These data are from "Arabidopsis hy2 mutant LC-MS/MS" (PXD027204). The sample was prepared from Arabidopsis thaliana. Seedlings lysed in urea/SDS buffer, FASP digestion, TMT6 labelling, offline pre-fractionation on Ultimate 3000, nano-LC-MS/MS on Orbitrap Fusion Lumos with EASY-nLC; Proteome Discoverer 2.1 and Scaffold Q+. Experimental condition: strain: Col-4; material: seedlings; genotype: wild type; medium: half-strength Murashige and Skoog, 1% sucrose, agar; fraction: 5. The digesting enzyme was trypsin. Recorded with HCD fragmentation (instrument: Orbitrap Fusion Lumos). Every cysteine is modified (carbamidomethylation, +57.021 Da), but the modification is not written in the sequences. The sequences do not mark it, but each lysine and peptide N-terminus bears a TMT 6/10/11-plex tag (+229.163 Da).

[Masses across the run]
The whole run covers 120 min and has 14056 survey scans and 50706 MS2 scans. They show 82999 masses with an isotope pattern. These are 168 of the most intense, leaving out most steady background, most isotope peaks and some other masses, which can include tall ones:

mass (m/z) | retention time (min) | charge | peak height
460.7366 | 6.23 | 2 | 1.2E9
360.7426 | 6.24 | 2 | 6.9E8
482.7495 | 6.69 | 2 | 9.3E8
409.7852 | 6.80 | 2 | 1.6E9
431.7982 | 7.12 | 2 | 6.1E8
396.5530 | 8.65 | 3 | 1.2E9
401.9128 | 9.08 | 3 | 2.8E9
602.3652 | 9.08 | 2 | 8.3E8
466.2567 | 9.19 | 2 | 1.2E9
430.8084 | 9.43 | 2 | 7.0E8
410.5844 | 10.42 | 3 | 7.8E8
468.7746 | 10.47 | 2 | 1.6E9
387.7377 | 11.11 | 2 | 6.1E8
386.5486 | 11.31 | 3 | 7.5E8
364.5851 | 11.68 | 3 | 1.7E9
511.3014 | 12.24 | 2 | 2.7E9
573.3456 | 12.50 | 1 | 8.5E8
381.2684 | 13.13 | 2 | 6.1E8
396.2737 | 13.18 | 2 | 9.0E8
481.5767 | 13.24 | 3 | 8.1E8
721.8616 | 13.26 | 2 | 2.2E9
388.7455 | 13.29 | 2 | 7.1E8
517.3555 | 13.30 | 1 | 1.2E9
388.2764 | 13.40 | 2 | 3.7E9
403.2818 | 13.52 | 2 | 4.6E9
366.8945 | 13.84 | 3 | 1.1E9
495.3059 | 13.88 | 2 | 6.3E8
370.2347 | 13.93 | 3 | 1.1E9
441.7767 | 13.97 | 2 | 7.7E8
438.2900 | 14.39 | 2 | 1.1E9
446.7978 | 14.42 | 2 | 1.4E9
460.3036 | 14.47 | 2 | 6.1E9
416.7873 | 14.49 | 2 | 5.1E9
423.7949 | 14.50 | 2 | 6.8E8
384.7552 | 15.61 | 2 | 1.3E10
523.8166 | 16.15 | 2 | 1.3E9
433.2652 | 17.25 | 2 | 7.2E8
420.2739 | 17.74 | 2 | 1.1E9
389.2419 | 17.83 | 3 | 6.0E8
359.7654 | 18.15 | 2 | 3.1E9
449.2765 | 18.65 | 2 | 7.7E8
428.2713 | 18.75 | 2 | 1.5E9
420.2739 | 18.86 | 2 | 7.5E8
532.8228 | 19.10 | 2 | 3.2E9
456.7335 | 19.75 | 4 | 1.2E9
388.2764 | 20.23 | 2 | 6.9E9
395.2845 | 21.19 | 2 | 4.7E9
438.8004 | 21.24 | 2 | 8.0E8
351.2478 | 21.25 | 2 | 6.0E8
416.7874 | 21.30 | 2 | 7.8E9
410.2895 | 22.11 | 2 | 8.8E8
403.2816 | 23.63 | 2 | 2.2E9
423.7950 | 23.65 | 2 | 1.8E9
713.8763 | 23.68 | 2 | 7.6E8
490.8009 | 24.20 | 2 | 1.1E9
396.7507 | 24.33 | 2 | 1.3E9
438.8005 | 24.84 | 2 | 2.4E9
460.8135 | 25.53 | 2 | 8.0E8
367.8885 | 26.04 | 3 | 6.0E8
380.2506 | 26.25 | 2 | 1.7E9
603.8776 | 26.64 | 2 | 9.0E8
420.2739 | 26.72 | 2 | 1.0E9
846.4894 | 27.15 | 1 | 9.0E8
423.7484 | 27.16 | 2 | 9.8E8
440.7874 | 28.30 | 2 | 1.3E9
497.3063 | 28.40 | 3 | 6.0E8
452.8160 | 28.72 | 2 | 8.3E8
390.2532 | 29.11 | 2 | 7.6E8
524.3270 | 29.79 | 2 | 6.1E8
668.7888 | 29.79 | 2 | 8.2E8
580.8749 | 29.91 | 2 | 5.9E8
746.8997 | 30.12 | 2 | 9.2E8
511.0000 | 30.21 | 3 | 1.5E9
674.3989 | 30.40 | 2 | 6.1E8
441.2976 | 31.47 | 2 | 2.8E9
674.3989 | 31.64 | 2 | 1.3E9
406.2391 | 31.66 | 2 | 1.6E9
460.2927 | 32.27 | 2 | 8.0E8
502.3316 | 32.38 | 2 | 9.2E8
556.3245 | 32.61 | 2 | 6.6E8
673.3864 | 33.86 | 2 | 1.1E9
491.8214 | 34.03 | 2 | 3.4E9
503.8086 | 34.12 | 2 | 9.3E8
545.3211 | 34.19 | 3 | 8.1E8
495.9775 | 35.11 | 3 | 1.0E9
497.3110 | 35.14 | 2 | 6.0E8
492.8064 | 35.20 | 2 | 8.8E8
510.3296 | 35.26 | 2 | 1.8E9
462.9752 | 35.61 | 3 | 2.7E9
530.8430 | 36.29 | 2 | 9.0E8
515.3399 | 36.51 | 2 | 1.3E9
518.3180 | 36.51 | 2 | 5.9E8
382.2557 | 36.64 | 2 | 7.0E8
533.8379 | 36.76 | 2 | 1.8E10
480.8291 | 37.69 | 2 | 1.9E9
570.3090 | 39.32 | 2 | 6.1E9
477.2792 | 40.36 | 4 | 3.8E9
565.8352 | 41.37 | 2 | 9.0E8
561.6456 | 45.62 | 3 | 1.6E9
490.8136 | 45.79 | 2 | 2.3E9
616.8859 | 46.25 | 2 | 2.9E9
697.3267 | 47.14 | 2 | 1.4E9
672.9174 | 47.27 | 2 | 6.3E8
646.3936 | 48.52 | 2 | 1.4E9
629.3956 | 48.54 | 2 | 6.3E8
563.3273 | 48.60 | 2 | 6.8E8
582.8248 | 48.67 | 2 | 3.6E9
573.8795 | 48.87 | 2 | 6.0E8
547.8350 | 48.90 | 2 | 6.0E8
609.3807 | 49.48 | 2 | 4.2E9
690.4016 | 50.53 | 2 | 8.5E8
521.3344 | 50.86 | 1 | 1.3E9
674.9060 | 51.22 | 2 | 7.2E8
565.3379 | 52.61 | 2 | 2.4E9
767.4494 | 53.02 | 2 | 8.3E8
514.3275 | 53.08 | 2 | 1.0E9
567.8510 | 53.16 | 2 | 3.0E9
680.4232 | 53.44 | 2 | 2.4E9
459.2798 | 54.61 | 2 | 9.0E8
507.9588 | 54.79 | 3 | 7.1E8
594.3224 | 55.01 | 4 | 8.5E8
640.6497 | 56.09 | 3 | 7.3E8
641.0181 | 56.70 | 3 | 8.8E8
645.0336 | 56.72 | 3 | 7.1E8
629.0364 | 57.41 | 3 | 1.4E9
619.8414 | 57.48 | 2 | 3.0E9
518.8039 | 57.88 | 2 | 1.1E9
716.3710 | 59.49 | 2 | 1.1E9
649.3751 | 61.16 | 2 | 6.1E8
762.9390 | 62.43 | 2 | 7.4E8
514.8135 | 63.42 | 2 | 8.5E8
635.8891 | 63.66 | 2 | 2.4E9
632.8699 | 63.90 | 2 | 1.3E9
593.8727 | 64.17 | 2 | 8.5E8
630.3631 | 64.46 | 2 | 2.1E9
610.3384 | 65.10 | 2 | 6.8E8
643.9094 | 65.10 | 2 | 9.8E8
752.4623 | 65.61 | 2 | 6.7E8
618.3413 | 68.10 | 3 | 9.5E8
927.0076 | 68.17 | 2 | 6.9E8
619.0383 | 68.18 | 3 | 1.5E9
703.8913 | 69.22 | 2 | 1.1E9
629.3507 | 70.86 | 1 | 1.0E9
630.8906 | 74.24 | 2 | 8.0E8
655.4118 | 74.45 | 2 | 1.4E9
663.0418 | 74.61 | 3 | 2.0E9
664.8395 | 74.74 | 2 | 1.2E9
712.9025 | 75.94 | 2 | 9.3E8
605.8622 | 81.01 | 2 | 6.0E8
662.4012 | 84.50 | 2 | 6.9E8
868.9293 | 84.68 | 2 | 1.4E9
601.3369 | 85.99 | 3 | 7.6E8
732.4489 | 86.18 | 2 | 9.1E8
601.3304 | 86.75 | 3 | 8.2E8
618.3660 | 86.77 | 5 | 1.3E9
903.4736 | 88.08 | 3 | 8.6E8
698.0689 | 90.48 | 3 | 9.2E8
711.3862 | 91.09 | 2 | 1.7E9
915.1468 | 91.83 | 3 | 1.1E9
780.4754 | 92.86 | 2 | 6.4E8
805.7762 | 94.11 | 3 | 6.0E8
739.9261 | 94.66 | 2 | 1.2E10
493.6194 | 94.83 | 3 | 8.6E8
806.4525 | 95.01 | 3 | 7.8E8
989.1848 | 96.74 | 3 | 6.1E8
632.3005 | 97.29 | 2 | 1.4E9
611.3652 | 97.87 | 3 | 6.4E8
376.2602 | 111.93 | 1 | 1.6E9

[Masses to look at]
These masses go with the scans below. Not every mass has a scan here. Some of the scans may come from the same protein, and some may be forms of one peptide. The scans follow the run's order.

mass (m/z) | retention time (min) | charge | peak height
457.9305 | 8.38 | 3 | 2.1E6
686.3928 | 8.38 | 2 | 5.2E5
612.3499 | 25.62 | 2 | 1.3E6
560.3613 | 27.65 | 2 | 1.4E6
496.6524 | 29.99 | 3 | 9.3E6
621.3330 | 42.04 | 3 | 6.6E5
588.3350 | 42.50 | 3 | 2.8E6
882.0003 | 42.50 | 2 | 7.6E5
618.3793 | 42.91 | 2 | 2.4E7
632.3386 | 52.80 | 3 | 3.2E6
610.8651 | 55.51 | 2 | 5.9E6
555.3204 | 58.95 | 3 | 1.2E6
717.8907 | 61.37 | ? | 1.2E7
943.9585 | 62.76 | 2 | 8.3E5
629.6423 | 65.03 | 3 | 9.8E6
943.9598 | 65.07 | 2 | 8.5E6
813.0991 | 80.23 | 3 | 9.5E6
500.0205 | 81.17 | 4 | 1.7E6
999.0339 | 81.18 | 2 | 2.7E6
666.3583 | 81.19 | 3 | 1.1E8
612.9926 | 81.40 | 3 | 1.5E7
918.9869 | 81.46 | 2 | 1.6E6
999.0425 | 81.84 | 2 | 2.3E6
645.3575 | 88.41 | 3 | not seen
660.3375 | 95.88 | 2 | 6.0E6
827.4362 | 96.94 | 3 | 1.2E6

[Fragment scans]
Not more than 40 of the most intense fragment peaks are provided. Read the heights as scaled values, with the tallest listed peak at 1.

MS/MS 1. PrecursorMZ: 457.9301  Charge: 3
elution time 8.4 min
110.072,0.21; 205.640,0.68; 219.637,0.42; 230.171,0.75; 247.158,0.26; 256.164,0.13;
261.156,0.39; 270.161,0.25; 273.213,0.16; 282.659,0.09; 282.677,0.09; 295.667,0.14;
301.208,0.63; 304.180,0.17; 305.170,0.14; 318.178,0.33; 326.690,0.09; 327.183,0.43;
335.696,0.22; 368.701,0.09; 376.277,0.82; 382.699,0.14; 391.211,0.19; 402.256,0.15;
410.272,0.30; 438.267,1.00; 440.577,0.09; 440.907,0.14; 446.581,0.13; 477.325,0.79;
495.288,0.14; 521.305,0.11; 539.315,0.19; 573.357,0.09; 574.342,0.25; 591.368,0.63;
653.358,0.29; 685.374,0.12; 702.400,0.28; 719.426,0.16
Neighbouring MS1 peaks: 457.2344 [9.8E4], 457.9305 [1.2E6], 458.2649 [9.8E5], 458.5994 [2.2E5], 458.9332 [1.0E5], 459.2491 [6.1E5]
Plausible peptides:
#1 AHTNQNTK (0.99)
Peaks accounted for: 110.072 is imm H; 219.637 is b2 2+; 230.171 is whole tag; 261.156 is b3-H2O 2+; 270.161 is b3 2+; 273.213 is a1; 301.208 is b1; 318.178 is b4-H2O 2+; 327.183 is b4 2+; 376.277 is y1; 382.699 is b5-NH3 2+; 391.211 is b5 2+; 410.272 is a2; 438.267 is b2; 477.325 is y2; 521.305 is b3-H2O; 539.315 is b3; 573.357 is y3-H2O; 574.342 is y3-NH3; 591.368 is y3; 653.358 is b4; 702.400 is y4-NH3; 719.426 is y4

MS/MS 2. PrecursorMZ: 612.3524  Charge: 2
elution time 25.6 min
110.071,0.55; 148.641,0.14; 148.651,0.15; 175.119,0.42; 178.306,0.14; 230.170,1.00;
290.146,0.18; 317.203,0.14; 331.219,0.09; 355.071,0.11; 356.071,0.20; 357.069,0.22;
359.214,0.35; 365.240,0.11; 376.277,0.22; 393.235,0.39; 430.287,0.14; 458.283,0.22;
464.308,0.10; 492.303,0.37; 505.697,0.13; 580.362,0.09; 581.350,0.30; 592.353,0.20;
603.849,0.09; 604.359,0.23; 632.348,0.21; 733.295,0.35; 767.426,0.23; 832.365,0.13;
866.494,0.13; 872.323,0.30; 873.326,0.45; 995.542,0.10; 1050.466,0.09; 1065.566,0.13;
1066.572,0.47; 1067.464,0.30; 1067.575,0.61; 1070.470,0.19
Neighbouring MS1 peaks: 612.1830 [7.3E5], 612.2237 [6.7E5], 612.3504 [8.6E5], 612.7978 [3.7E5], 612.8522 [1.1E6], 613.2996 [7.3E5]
Plausible peptides:
#1 SLSDSEK (0.90)
Peaks accounted for: 230.170 is whole tag; 317.203 is b1; 376.277 is y1; 430.287 is b2; 592.353 is y3; 632.348 is b4

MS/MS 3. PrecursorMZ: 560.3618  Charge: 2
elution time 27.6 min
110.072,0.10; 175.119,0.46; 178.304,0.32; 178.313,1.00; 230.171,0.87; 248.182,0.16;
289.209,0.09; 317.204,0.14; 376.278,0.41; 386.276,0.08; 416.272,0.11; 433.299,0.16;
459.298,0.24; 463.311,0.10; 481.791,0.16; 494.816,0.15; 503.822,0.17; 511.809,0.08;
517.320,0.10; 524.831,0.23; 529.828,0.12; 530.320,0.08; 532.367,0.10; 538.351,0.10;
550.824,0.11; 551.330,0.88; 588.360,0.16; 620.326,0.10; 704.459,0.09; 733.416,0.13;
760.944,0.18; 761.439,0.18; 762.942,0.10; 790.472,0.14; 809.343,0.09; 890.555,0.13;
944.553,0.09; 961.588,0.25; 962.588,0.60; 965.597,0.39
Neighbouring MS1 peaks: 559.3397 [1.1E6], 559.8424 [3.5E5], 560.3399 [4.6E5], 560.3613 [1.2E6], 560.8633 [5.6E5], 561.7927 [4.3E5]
Plausible peptides:
#1 SVATVGK (0.70)
Peaks accounted for: 230.171 is whole tag; 289.209 is a1; 317.204 is b1; 376.278 is y1; 416.272 is b2; 433.299 is y2; 532.367 is y3; 588.360 is b4; 704.459 is y5

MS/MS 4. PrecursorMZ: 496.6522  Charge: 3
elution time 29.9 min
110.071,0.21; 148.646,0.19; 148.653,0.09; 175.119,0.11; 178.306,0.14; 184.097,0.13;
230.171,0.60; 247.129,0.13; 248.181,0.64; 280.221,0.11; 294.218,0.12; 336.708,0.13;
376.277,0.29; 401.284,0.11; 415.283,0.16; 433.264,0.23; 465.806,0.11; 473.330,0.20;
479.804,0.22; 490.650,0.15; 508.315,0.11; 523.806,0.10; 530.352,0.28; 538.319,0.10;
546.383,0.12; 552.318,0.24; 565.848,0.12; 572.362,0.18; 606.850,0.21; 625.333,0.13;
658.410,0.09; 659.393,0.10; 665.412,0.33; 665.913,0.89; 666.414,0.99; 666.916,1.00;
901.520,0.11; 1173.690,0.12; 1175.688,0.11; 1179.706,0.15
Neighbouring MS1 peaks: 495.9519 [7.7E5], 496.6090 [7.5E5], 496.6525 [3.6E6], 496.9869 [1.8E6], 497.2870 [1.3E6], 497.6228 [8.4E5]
Plausible peptides:
#1 KLEEGPK (0.99)
Peaks accounted for: 230.171 is whole tag; 294.218 is b1 2+; 376.277 is y1; 415.283 is b3 2+; 473.330 is y2; 479.804 is b4 2+; 490.650 is prec-H2O 3+; 508.315 is b5 2+; 530.352 is y3; 659.393 is y4; 901.520 is y6

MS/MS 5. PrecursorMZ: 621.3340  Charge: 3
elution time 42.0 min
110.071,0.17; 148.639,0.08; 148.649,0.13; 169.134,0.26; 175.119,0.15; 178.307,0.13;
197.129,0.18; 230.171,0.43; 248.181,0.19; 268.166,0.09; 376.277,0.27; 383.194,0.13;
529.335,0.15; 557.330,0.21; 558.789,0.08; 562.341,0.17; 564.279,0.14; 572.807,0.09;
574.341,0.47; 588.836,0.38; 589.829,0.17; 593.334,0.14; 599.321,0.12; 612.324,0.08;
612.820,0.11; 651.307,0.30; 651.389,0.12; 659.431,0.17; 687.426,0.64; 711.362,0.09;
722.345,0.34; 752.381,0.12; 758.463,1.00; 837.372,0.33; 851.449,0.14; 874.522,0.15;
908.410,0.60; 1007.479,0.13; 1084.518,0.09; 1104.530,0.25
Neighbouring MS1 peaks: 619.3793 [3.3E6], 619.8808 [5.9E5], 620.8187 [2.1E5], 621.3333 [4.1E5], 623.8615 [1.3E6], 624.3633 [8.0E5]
Plausible peptides:
#1 TVSGIAPVADASSSQSR (0.99)
Peaks accounted for: 169.134 is internal-PV-CO; 175.119 is y1; 197.129 is internal-PV; 230.171 is whole tag; 268.166 is internal-APV; 383.194 is internal-PVAD; 564.279 is y5; 574.341 is b4; 651.307 is y6; 659.431 is a5; 687.426 is b5; 722.345 is y7; 758.463 is b6; 837.372 is y8; 908.410 is y9; 1007.479 is y10; 1104.530 is y11

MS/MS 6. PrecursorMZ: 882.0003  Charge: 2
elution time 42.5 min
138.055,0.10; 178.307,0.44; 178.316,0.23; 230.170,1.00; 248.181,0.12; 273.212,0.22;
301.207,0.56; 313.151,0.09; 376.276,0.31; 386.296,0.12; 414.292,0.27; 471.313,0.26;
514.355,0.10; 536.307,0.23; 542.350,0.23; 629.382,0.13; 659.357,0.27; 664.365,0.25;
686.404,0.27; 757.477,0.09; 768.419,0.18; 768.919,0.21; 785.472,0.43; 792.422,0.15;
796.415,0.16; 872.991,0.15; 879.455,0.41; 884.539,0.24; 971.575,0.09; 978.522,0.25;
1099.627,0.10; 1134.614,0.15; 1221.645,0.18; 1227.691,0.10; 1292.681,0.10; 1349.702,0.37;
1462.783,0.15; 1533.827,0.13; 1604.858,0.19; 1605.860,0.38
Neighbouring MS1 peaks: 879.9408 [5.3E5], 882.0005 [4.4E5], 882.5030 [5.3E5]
Plausible peptides:
#1 AIGASGVVSQQCK (0.99)
Peaks accounted for: 230.170 is whole tag; 273.212 is a1; 301.207 is b1; 376.276 is y1; 386.296 is a2; 414.292 is b2; 471.313 is b3; 514.355 is a4; 536.307 is y2; 542.350 is b4; 629.382 is b5; 664.365 is y3; 686.404 is b6; 757.477 is a7; 785.472 is b7; 792.422 is y4; 872.991 is prec-H2O 2+; 879.455 is y5; 884.539 is b8; 971.575 is b9; 978.522 is y6; 1099.627 is b10; 1134.614 is y8; 1221.645 is y9; 1227.691 is b11; 1292.681 is y10; 1349.702 is y11; 1462.783 is y12

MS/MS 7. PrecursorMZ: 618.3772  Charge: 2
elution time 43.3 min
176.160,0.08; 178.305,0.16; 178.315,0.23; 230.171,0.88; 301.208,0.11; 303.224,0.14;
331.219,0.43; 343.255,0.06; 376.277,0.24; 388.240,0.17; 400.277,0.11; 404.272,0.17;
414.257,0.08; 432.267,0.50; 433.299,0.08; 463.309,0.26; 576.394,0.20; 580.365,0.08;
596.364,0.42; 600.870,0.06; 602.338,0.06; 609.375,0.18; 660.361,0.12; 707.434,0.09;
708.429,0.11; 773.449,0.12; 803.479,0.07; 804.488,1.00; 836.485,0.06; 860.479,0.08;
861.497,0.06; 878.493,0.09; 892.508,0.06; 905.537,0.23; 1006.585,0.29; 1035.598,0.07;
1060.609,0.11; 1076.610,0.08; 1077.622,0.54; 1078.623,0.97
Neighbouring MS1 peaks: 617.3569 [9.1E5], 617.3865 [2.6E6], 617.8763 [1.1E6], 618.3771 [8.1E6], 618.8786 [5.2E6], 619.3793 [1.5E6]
Plausible peptides:
#1 TTPMLSK (0.95)
Peaks accounted for: 230.171 is whole tag; 303.224 is a1; 331.219 is b1; 376.277 is y1; 404.272 is a2; 414.257 is b2-H2O; 432.267 is b2; 463.309 is y2; 576.394 is y3; 609.375 is prec-H2O 2+; 660.361 is b4; 707.434 is y4; 773.449 is b5; 804.488 is y5; 860.479 is b6; 905.537 is y6

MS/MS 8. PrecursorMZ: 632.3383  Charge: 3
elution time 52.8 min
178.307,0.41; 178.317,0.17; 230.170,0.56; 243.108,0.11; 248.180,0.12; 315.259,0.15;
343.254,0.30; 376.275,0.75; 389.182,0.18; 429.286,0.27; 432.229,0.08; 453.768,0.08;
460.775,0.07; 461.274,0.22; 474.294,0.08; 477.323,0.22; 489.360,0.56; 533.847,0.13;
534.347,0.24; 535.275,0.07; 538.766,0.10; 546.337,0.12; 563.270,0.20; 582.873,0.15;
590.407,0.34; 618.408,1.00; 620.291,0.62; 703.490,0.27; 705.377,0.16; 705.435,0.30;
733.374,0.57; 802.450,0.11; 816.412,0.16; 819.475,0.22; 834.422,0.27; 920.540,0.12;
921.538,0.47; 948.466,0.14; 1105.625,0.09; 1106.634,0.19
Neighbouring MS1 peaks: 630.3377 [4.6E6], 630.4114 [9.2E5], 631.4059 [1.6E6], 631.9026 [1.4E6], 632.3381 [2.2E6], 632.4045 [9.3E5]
Plausible peptides:
#1 DSMGLTNQNSELK (0.99)
Peaks accounted for: 230.170 is whole tag; 243.108 is internal-NQ; 376.275 is y1; 389.182 is internal-SMGL; 432.229 is b2; 489.360 is y2; 535.275 is a3; 563.270 is b3; 618.408 is y3; 620.291 is b4; 705.377 is a5; 705.435 is y4; 733.374 is b5; 802.450 is y5-NH3; 816.412 is b6-H2O; 819.475 is y5; 834.422 is b6; 948.466 is b7

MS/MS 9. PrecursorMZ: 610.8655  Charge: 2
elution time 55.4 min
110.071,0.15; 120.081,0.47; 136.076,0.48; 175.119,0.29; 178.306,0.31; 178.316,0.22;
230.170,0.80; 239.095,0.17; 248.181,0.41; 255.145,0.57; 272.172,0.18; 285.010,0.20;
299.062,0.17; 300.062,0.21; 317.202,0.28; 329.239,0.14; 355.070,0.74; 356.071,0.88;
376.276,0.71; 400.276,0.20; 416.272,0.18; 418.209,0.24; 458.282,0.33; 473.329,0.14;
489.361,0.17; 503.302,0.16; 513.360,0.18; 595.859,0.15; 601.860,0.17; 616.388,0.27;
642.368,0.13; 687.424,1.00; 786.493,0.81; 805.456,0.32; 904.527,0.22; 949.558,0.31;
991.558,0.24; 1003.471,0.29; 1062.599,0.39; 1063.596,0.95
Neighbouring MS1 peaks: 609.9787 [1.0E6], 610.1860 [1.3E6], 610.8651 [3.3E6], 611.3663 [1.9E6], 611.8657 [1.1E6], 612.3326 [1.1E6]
Plausible peptides:
#1 SVSLAVYPR (0.99)
Peaks accounted for: 136.076 is imm Y; 175.119 is y1; 230.170 is whole tag; 255.145 is y2-NH3; 272.172 is y2; 317.202 is b1; 416.272 is b2; 418.209 is y3-NH3; 503.302 is b3; 601.860 is prec-H2O 2+; 616.388 is b4; 687.424 is b5; 786.493 is b6; 805.456 is y7; 904.527 is y8; 949.558 is b7

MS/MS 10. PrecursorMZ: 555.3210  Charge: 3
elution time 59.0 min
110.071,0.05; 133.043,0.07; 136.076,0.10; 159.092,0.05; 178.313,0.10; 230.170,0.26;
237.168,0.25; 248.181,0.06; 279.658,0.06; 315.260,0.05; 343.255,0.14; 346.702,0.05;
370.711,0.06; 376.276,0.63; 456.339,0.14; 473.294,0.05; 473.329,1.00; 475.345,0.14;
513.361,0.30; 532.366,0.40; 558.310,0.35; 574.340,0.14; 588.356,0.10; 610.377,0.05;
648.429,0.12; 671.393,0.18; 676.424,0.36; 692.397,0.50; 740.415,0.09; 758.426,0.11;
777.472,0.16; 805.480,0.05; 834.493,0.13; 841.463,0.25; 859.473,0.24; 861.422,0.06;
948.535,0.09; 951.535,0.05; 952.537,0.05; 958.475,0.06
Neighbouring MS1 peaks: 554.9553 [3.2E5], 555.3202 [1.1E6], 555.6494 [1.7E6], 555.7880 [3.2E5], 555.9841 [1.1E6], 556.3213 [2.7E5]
Plausible peptides:
#1 AEQLSTICGVK (0.99)
Peaks accounted for: 133.043 is imm C(cam); 230.170 is whole tag; 346.702 is y4 2+; 376.276 is y1; 475.345 is y2; 532.366 is y3; 558.310 is b3; 671.393 is b4; 692.397 is y4; 740.415 is b5-H2O; 758.426 is b5; 805.480 is y5; 841.463 is b6-H2O; 859.473 is b6
Likely also present: LIGYTGNEDPK [z=3] - 456.339 is b2; 473.329 is y2; 513.361 is b3; 588.356 is y3; 676.424 is b4; 777.472 is b5; 834.493 is b6; 948.535 is b7

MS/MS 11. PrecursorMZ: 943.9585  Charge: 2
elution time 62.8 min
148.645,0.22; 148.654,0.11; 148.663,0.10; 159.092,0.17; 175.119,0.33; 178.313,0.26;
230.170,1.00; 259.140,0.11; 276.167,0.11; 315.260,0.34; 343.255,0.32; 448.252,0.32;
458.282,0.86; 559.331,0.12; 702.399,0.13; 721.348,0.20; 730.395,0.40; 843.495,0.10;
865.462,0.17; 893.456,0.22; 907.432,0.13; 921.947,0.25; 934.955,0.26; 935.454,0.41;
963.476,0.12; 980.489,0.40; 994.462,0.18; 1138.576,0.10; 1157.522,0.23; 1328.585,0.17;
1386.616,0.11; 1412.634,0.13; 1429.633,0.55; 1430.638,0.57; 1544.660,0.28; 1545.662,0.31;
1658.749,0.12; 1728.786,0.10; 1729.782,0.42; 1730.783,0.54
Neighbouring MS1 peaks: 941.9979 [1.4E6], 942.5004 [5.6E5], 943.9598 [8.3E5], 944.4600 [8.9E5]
Plausible peptides:
#1 LDTGNYSWGSEATTR (0.99)
Peaks accounted for: 159.092 is imm W; 175.119 is y1; 230.170 is whole tag; 259.140 is y2-NH3; 276.167 is y2; 315.260 is a1; 343.255 is b1; 448.252 is y4; 458.282 is b2; 559.331 is b3; 702.399 is a5; 721.348 is y7; 730.395 is b5; 865.462 is a6; 893.456 is b6; 907.432 is y8; 934.955 is prec-H2O 2+; 935.454 is prec-NH3 2+; 980.489 is b7; 994.462 is y9; 1157.522 is y10; 1328.585 is y12; 1429.633 is y13; 1430.638 is y13 M+1; 1544.660 is y14; 1545.662 is y14 M+1

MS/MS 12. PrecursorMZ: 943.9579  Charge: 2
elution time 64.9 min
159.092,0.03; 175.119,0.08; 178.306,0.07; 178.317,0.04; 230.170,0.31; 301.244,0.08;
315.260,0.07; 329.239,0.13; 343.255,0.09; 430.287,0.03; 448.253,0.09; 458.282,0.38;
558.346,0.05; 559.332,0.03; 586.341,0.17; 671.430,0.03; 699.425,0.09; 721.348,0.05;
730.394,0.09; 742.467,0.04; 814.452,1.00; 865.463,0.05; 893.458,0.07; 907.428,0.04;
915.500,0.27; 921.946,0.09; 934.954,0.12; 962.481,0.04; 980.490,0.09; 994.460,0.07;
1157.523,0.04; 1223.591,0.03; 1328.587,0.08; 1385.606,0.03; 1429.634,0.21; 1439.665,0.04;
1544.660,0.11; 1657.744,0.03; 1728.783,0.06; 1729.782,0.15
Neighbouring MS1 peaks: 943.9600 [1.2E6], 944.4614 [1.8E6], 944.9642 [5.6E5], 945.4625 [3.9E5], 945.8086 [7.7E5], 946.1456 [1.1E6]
The same precursor as scan 11, but 2 min later. Shared peaks include scan 11's y4, y7, y8, y9, y10, y12, y13 and y14.
Plausible peptides:
#1 LDTGNYSWGSEATTR (0.99)
Peaks accounted for: 159.092 is imm W; 175.119 is y1; 230.170 is whole tag; 315.260 is a1; 343.255 is b1; 430.287 is a2; 448.253 is y4; 458.282 is b2; 559.332 is b3; 721.348 is y7; 730.394 is b5; 865.463 is a6; 893.458 is b6; 907.428 is y8; 934.954 is prec-H2O 2+; 962.481 is b7-H2O; 980.490 is b7; 994.460 is y9; 1157.523 is y10; 1223.591 is b9; 1328.587 is y12; 1429.634 is y13; 1439.665 is b11; 1544.660 is y14

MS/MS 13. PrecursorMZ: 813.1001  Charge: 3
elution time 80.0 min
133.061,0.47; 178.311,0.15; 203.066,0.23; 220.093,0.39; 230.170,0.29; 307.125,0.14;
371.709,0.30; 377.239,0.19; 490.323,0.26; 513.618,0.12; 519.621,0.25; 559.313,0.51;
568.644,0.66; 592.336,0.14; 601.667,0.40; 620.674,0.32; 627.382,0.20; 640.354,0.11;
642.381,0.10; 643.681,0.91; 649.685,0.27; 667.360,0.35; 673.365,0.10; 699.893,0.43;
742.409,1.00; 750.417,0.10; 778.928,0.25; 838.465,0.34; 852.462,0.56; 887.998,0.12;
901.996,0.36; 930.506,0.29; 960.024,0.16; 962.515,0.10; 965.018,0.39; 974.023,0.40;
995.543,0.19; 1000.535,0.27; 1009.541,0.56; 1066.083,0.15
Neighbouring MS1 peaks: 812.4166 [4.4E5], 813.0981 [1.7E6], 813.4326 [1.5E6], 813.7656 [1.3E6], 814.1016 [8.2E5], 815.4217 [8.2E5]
Plausible peptides:
#1 FLHDPSKDTGFVGSALSSN (0.99)
Peaks accounted for: 133.061 is y1; 203.066 is y2-NH3; 220.093 is y2; 230.170 is whole tag; 307.125 is y3; 371.709 is b4 2+; 377.239 is b1; 490.323 is b2; 627.382 is b3; 642.381 is b7 2+; 699.893 is b8 2+; 742.409 is b4; 750.417 is b9 2+; 778.928 is b10 2+; 852.462 is b11 2+; 901.996 is b12 2+; 930.506 is b13 2+; 965.018 is b14-H2O 2+; 974.023 is b14 2+; 1000.535 is b15-H2O 2+; 1009.541 is b15 2+; 1066.083 is b16 2+

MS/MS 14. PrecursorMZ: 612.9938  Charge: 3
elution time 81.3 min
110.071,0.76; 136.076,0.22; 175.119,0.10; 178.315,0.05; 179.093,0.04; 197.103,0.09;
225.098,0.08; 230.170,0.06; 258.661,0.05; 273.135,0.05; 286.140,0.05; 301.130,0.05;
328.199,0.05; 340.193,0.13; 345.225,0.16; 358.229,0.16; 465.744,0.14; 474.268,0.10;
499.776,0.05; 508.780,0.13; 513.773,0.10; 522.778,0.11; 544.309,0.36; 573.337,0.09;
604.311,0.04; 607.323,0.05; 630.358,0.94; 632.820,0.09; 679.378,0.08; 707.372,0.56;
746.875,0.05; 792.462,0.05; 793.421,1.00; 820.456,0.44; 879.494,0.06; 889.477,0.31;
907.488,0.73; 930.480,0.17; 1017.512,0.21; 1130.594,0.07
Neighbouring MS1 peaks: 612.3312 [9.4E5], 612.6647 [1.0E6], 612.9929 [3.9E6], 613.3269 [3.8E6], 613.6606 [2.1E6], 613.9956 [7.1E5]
Plausible peptides:
#1 QWYLSHYGVELGR (0.99)
Peaks accounted for: 110.071 is imm H; 136.076 is imm Y; 175.119 is y1; 197.103 is internal-SH-CO; 225.098 is internal-SH; 230.170 is whole tag; 273.135 is internal-HY-CO; 286.140 is internal-GVE; 301.130 is internal-HY; 328.199 is y3-NH3; 345.225 is y3; 358.229 is b1; 465.744 is y8 2+; 474.268 is y4; 513.773 is b6-H2O 2+; 522.778 is b6 2+; 544.309 is b2; 573.337 is y5; 604.311 is b7 2+; 607.323 is prec-NH3 3+; 630.358 is y6; 632.820 is b8 2+; 679.378 is a3; 707.372 is b3; 746.875 is b10 2+; 792.462 is a4; 793.421 is y7; 820.456 is b4; 879.494 is a5; 889.477 is b5-H2O; 907.488 is b5; 930.480 is y8; 1017.512 is y9; 1130.594 is y10

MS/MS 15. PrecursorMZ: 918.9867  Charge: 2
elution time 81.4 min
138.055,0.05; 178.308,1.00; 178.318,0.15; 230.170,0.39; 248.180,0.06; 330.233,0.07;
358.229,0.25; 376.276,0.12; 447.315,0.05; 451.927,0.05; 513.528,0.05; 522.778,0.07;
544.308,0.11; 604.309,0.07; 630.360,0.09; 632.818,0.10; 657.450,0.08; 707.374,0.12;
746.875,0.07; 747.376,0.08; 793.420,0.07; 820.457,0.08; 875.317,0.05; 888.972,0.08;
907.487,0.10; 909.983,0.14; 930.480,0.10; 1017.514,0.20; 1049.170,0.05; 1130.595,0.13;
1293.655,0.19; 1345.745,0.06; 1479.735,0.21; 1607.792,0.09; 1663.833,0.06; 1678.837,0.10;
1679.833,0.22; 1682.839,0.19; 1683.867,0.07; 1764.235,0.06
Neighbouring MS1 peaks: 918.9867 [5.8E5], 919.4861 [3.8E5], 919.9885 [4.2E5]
Same neutral mass as scan 14, in a different charge state and at about the same time. The peaks in common include scan 14's b7 2+, b8 2+, b10 2+, y6, y7, y8, y9 and y10.
Plausible peptides:
#1 QWYLSHYGVELGR (0.99)
Peaks accounted for: 230.170 is whole tag; 330.233 is a1; 358.229 is b1; 522.778 is b6 2+; 544.308 is b2; 604.309 is b7 2+; 630.360 is y6; 632.818 is b8 2+; 707.374 is b3; 746.875 is b10 2+; 747.376 is b10 2+ M+1; 793.420 is y7; 820.457 is b4; 907.487 is b5; 909.983 is prec-H2O 2+; 930.480 is y8; 1017.514 is y9; 1130.595 is y10; 1293.655 is y11; 1479.735 is y12

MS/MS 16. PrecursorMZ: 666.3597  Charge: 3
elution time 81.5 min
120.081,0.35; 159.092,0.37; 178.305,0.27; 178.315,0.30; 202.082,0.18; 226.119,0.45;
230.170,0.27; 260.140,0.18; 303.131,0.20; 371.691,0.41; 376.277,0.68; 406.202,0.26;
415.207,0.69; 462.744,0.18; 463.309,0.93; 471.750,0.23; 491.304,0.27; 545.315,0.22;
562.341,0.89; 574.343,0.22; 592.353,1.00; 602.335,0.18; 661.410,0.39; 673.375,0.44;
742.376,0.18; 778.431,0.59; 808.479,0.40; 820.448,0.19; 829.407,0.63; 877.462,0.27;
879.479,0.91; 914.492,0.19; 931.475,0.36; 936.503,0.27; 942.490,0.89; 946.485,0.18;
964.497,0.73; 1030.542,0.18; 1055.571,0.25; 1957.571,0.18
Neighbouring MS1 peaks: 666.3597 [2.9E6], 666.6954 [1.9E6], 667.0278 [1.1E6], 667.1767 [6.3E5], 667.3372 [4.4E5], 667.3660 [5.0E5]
Plausible peptides:
#1 SLDQFGSPQFVADK (0.90)
Peaks accounted for: 120.081 is imm F; 230.170 is whole tag; 376.277 is y1; 491.304 is y2; 545.315 is b3; 562.341 is y3; 661.410 is y4; 673.375 is b4; 808.479 is y5; 820.448 is b5; 877.462 is b6; 936.503 is a7; 946.485 is b7-H2O; 964.497 is b7

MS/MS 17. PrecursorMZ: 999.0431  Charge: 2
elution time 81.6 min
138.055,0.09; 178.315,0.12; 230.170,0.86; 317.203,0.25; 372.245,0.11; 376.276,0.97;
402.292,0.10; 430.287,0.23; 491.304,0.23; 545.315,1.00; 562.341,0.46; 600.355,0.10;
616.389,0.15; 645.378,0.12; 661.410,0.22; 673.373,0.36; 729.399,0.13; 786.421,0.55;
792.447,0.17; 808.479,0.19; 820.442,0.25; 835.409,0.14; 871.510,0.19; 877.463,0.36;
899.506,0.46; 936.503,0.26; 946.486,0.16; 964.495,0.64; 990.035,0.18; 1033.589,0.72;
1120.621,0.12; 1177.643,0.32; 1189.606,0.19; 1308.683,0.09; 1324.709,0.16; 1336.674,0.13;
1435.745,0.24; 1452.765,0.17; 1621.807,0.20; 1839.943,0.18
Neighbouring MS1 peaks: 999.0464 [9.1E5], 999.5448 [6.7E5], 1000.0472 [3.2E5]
The same neutral mass as scan 16, at another charge and at about the same time. Shared peaks include scan 16's b5, b6, b7, y1, y2, y3, y4 and y5.
Plausible peptides:
#1 SLDQFGSPQFVADK (0.99)
Peaks accounted for: 230.170 is whole tag; 317.203 is b1; 376.276 is y1; 402.292 is a2; 430.287 is b2; 491.304 is y2; 545.315 is b3; 562.341 is y3; 645.378 is a4; 661.410 is y4; 673.373 is b4; 792.447 is a5; 808.479 is y5; 820.442 is b5; 877.463 is b6; 936.503 is a7; 946.486 is b7-H2O; 964.495 is b7; 990.035 is prec-H2O 2+; 1033.589 is y7; 1120.621 is y8; 1177.643 is y9; 1189.606 is b9; 1308.683 is a10; 1324.709 is y10; 1336.674 is b10; 1435.745 is b11; 1452.765 is y11; 1621.807 is b13

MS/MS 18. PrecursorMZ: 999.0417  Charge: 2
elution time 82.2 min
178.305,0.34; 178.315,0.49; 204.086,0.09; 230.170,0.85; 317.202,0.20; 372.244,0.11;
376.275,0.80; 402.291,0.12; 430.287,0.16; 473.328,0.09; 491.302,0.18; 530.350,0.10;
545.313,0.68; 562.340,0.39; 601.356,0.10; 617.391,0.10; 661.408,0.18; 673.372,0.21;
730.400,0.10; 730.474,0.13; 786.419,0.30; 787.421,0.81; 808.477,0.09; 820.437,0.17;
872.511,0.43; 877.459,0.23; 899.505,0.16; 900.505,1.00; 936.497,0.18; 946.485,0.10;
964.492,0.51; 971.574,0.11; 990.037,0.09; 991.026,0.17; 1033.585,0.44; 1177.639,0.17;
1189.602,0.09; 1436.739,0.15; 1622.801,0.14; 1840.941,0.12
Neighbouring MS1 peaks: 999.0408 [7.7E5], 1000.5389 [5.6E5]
The same precursor as scan 17. Recurring here: scan 17's b9, y1, y2, y3, y4, y5, y7 and y9.
Plausible peptides:
#1 SLDQFGSPQFVADK (0.99)
Peaks accounted for: 230.170 is whole tag; 317.202 is b1; 376.275 is y1; 402.291 is a2; 430.287 is b2; 491.302 is y2; 545.313 is b3; 562.340 is y3; 661.408 is y4; 673.372 is b4; 808.477 is y5; 820.437 is b5; 877.459 is b6; 936.497 is a7; 946.485 is b7-H2O; 964.492 is b7; 990.037 is prec-H2O 2+; 1033.585 is y7; 1177.639 is y9; 1189.602 is b9

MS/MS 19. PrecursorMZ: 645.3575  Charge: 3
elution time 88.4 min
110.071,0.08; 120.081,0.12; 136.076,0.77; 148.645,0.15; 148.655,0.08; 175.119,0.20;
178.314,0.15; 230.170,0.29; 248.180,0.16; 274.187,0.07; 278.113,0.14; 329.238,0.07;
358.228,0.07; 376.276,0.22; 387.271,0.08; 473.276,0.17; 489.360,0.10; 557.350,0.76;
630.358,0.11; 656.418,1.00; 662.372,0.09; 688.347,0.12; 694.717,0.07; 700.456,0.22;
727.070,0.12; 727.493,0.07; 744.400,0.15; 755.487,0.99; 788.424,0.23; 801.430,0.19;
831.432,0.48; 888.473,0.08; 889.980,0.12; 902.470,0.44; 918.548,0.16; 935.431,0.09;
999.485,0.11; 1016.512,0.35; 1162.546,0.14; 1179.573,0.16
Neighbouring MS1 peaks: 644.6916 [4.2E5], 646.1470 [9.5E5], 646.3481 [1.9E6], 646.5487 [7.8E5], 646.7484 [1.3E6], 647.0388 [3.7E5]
Plausible peptides:
#1 VLDVVYNASNNELVR (0.99)
Peaks accounted for: 136.076 is imm Y; 175.119 is y1; 230.170 is whole tag; 274.187 is y2; 278.113 is internal-YN; 329.238 is b1; 387.271 is y3; 557.350 is b3; 630.358 is y5; 656.418 is b4; 727.493 is a5; 744.400 is y6; 755.487 is b5; 831.432 is y7; 902.470 is y8; 918.548 is b6; 999.485 is y9-NH3; 1016.512 is y9; 1162.546 is y10-NH3; 1179.573 is y10

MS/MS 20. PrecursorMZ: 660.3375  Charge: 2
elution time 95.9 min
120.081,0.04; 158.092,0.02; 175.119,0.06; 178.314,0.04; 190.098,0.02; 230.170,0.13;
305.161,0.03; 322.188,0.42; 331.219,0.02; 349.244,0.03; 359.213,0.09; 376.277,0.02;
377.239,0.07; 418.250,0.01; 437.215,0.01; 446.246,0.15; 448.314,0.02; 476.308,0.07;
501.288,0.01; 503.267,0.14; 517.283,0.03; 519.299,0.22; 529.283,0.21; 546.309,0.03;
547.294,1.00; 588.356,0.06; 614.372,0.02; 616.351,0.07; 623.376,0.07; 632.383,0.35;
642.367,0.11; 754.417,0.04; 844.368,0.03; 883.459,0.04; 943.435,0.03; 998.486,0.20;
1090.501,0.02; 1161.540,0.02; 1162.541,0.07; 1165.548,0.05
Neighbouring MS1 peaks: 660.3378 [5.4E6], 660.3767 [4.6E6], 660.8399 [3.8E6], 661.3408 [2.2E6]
Plausible peptides:
#1 FVFMEDFR (0.99)
Peaks accounted for: 120.081 is imm F; 158.092 is y1-NH3; 175.119 is y1; 230.170 is whole tag; 305.161 is y2-NH3; 322.188 is y2; 349.244 is a1; 377.239 is b1; 437.215 is y3; 448.314 is a2; 476.308 is b2; 623.376 is b3; 754.417 is b4; 844.368 is y6; 883.459 is b5; 943.435 is y7; 998.486 is b6

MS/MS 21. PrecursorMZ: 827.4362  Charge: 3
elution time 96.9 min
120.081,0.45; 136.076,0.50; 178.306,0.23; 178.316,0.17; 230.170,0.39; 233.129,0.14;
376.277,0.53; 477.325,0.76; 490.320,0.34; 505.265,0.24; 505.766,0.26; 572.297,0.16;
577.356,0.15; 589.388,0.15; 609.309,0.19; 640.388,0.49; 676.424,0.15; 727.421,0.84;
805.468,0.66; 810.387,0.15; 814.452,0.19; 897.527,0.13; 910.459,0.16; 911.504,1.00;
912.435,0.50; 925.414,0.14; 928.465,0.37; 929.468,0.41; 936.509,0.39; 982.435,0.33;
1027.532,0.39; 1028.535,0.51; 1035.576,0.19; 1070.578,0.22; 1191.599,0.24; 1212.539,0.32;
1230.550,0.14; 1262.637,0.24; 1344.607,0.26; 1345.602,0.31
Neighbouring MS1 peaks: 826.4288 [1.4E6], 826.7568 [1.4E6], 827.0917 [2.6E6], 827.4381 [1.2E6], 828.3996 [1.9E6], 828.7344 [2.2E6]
Plausible peptides:
#1 YTDSNN[Deamidated]GFTLLIPSSYTK (0.98)
Peaks accounted for: 120.081 is imm F; 136.076 is imm Y; 230.170 is whole tag; 376.277 is y1; 477.325 is y2; 609.309 is b3; 640.388 is y3; 727.421 is y4; 810.387 is b5; 814.452 is y5; 911.504 is y6; 925.414 is b6; 936.509 is y15 2+; 982.435 is b7; 1212.539 is b9-H2O; 1230.550 is b9

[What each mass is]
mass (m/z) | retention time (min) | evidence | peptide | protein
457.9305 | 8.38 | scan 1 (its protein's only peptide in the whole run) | AHTNQNTK | EAF1A (or a close relative) (rests on one peptide)
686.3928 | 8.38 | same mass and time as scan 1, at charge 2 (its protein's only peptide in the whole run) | AHTNQNTK | EAF1A (or a close relative) (rests on one peptide)
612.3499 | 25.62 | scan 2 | SLSDSEK | HMGB2 (or a close relative)
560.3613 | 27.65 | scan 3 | SVATVGK (uncertain) | HMGB2 (or a close relative), if the peptide is right
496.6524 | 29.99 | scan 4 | KLEEGPK | HMGB2 (or a close relative)
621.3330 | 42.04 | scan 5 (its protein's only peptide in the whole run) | TVSGIAPVADASSSQSR | CCB4 (rests on one peptide)
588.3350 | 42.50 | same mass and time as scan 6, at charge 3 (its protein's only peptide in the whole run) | AIGASGVVSQQCK | APA2 (rests on one peptide)
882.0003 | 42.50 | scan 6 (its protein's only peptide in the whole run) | AIGASGVVSQQCK | APA2 (rests on one peptide)
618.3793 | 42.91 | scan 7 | TTPMLSK | Eukaryotic aspartyl protease family protein (Q9M8R6)
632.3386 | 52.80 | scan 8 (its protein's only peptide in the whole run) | DSMGLTNQNSELK | BZIP30 (rests on one peptide)
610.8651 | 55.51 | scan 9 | SVSLAVYPR | Eukaryotic aspartyl protease family protein (Q9M8R6)
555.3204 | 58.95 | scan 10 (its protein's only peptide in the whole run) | AEQLSTICGVK | LTPG12 (rests on one peptide)
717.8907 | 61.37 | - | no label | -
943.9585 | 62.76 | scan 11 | LDTGNYSWGSEATTR | RPS8A
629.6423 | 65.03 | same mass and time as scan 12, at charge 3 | LDTGNYSWGSEATTR | RPS8A
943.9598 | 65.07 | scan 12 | LDTGNYSWGSEATTR | RPS8A
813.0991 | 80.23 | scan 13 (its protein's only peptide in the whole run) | FLHDPSKDTGFVGSALSSN | SBP1 (rests on one peptide)
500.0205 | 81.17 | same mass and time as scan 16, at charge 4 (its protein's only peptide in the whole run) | SLDQFGSPQFVADK | PPD2 (rests on one peptide)
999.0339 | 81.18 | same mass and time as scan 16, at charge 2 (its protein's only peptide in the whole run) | SLDQFGSPQFVADK | PPD2 (rests on one peptide)
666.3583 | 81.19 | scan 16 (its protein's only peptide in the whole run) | SLDQFGSPQFVADK | PPD2 (rests on one peptide)
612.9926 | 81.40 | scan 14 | QWYLSHYGVELGR | RPS8A
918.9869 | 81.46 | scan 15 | QWYLSHYGVELGR | RPS8A
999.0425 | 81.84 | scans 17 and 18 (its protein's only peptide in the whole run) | SLDQFGSPQFVADK | PPD2 (rests on one peptide)
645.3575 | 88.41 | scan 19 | VLDVVYNASNNELVR | RPS8A
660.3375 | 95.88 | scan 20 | FVFMEDFR | HMGB2 (or a close relative)
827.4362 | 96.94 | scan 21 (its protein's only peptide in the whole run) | YTDSNN[Deamidated]GFTLLIPSSYTK | PPD2 (rests on one peptide)

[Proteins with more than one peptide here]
- Scans 2, 4 and 20: 3 peptides of High mobility group B protein 2 (HMGB2, O49596). These scans cover residues 46-53, 79-85 and 109-115 of its 144 residues. Each could also come from a close relative. Scan 3 may belong here too.
- Scans 7 and 9: 2 peptides of Eukaryotic aspartyl protease family protein (At3g02740, Q9M8R6). These scans cover residues 274-280 and 374-382 of its 488 residues.
- Scans 11, 12, 14, 15 and 19: 3 peptides of Small ribosomal subunit protein eS8z (RPS8A, Q93VG5). These scans cover residues 61-75, 79-93 and 112-124 of its 222 residues.
- Scans 16, 17, 18 and 21: 2 peptides of PsbP domain-containing protein 2, chloroplastic (PPD2, Q8VY52). These scans cover residues 78-95 and 126-139 of its 232 residues.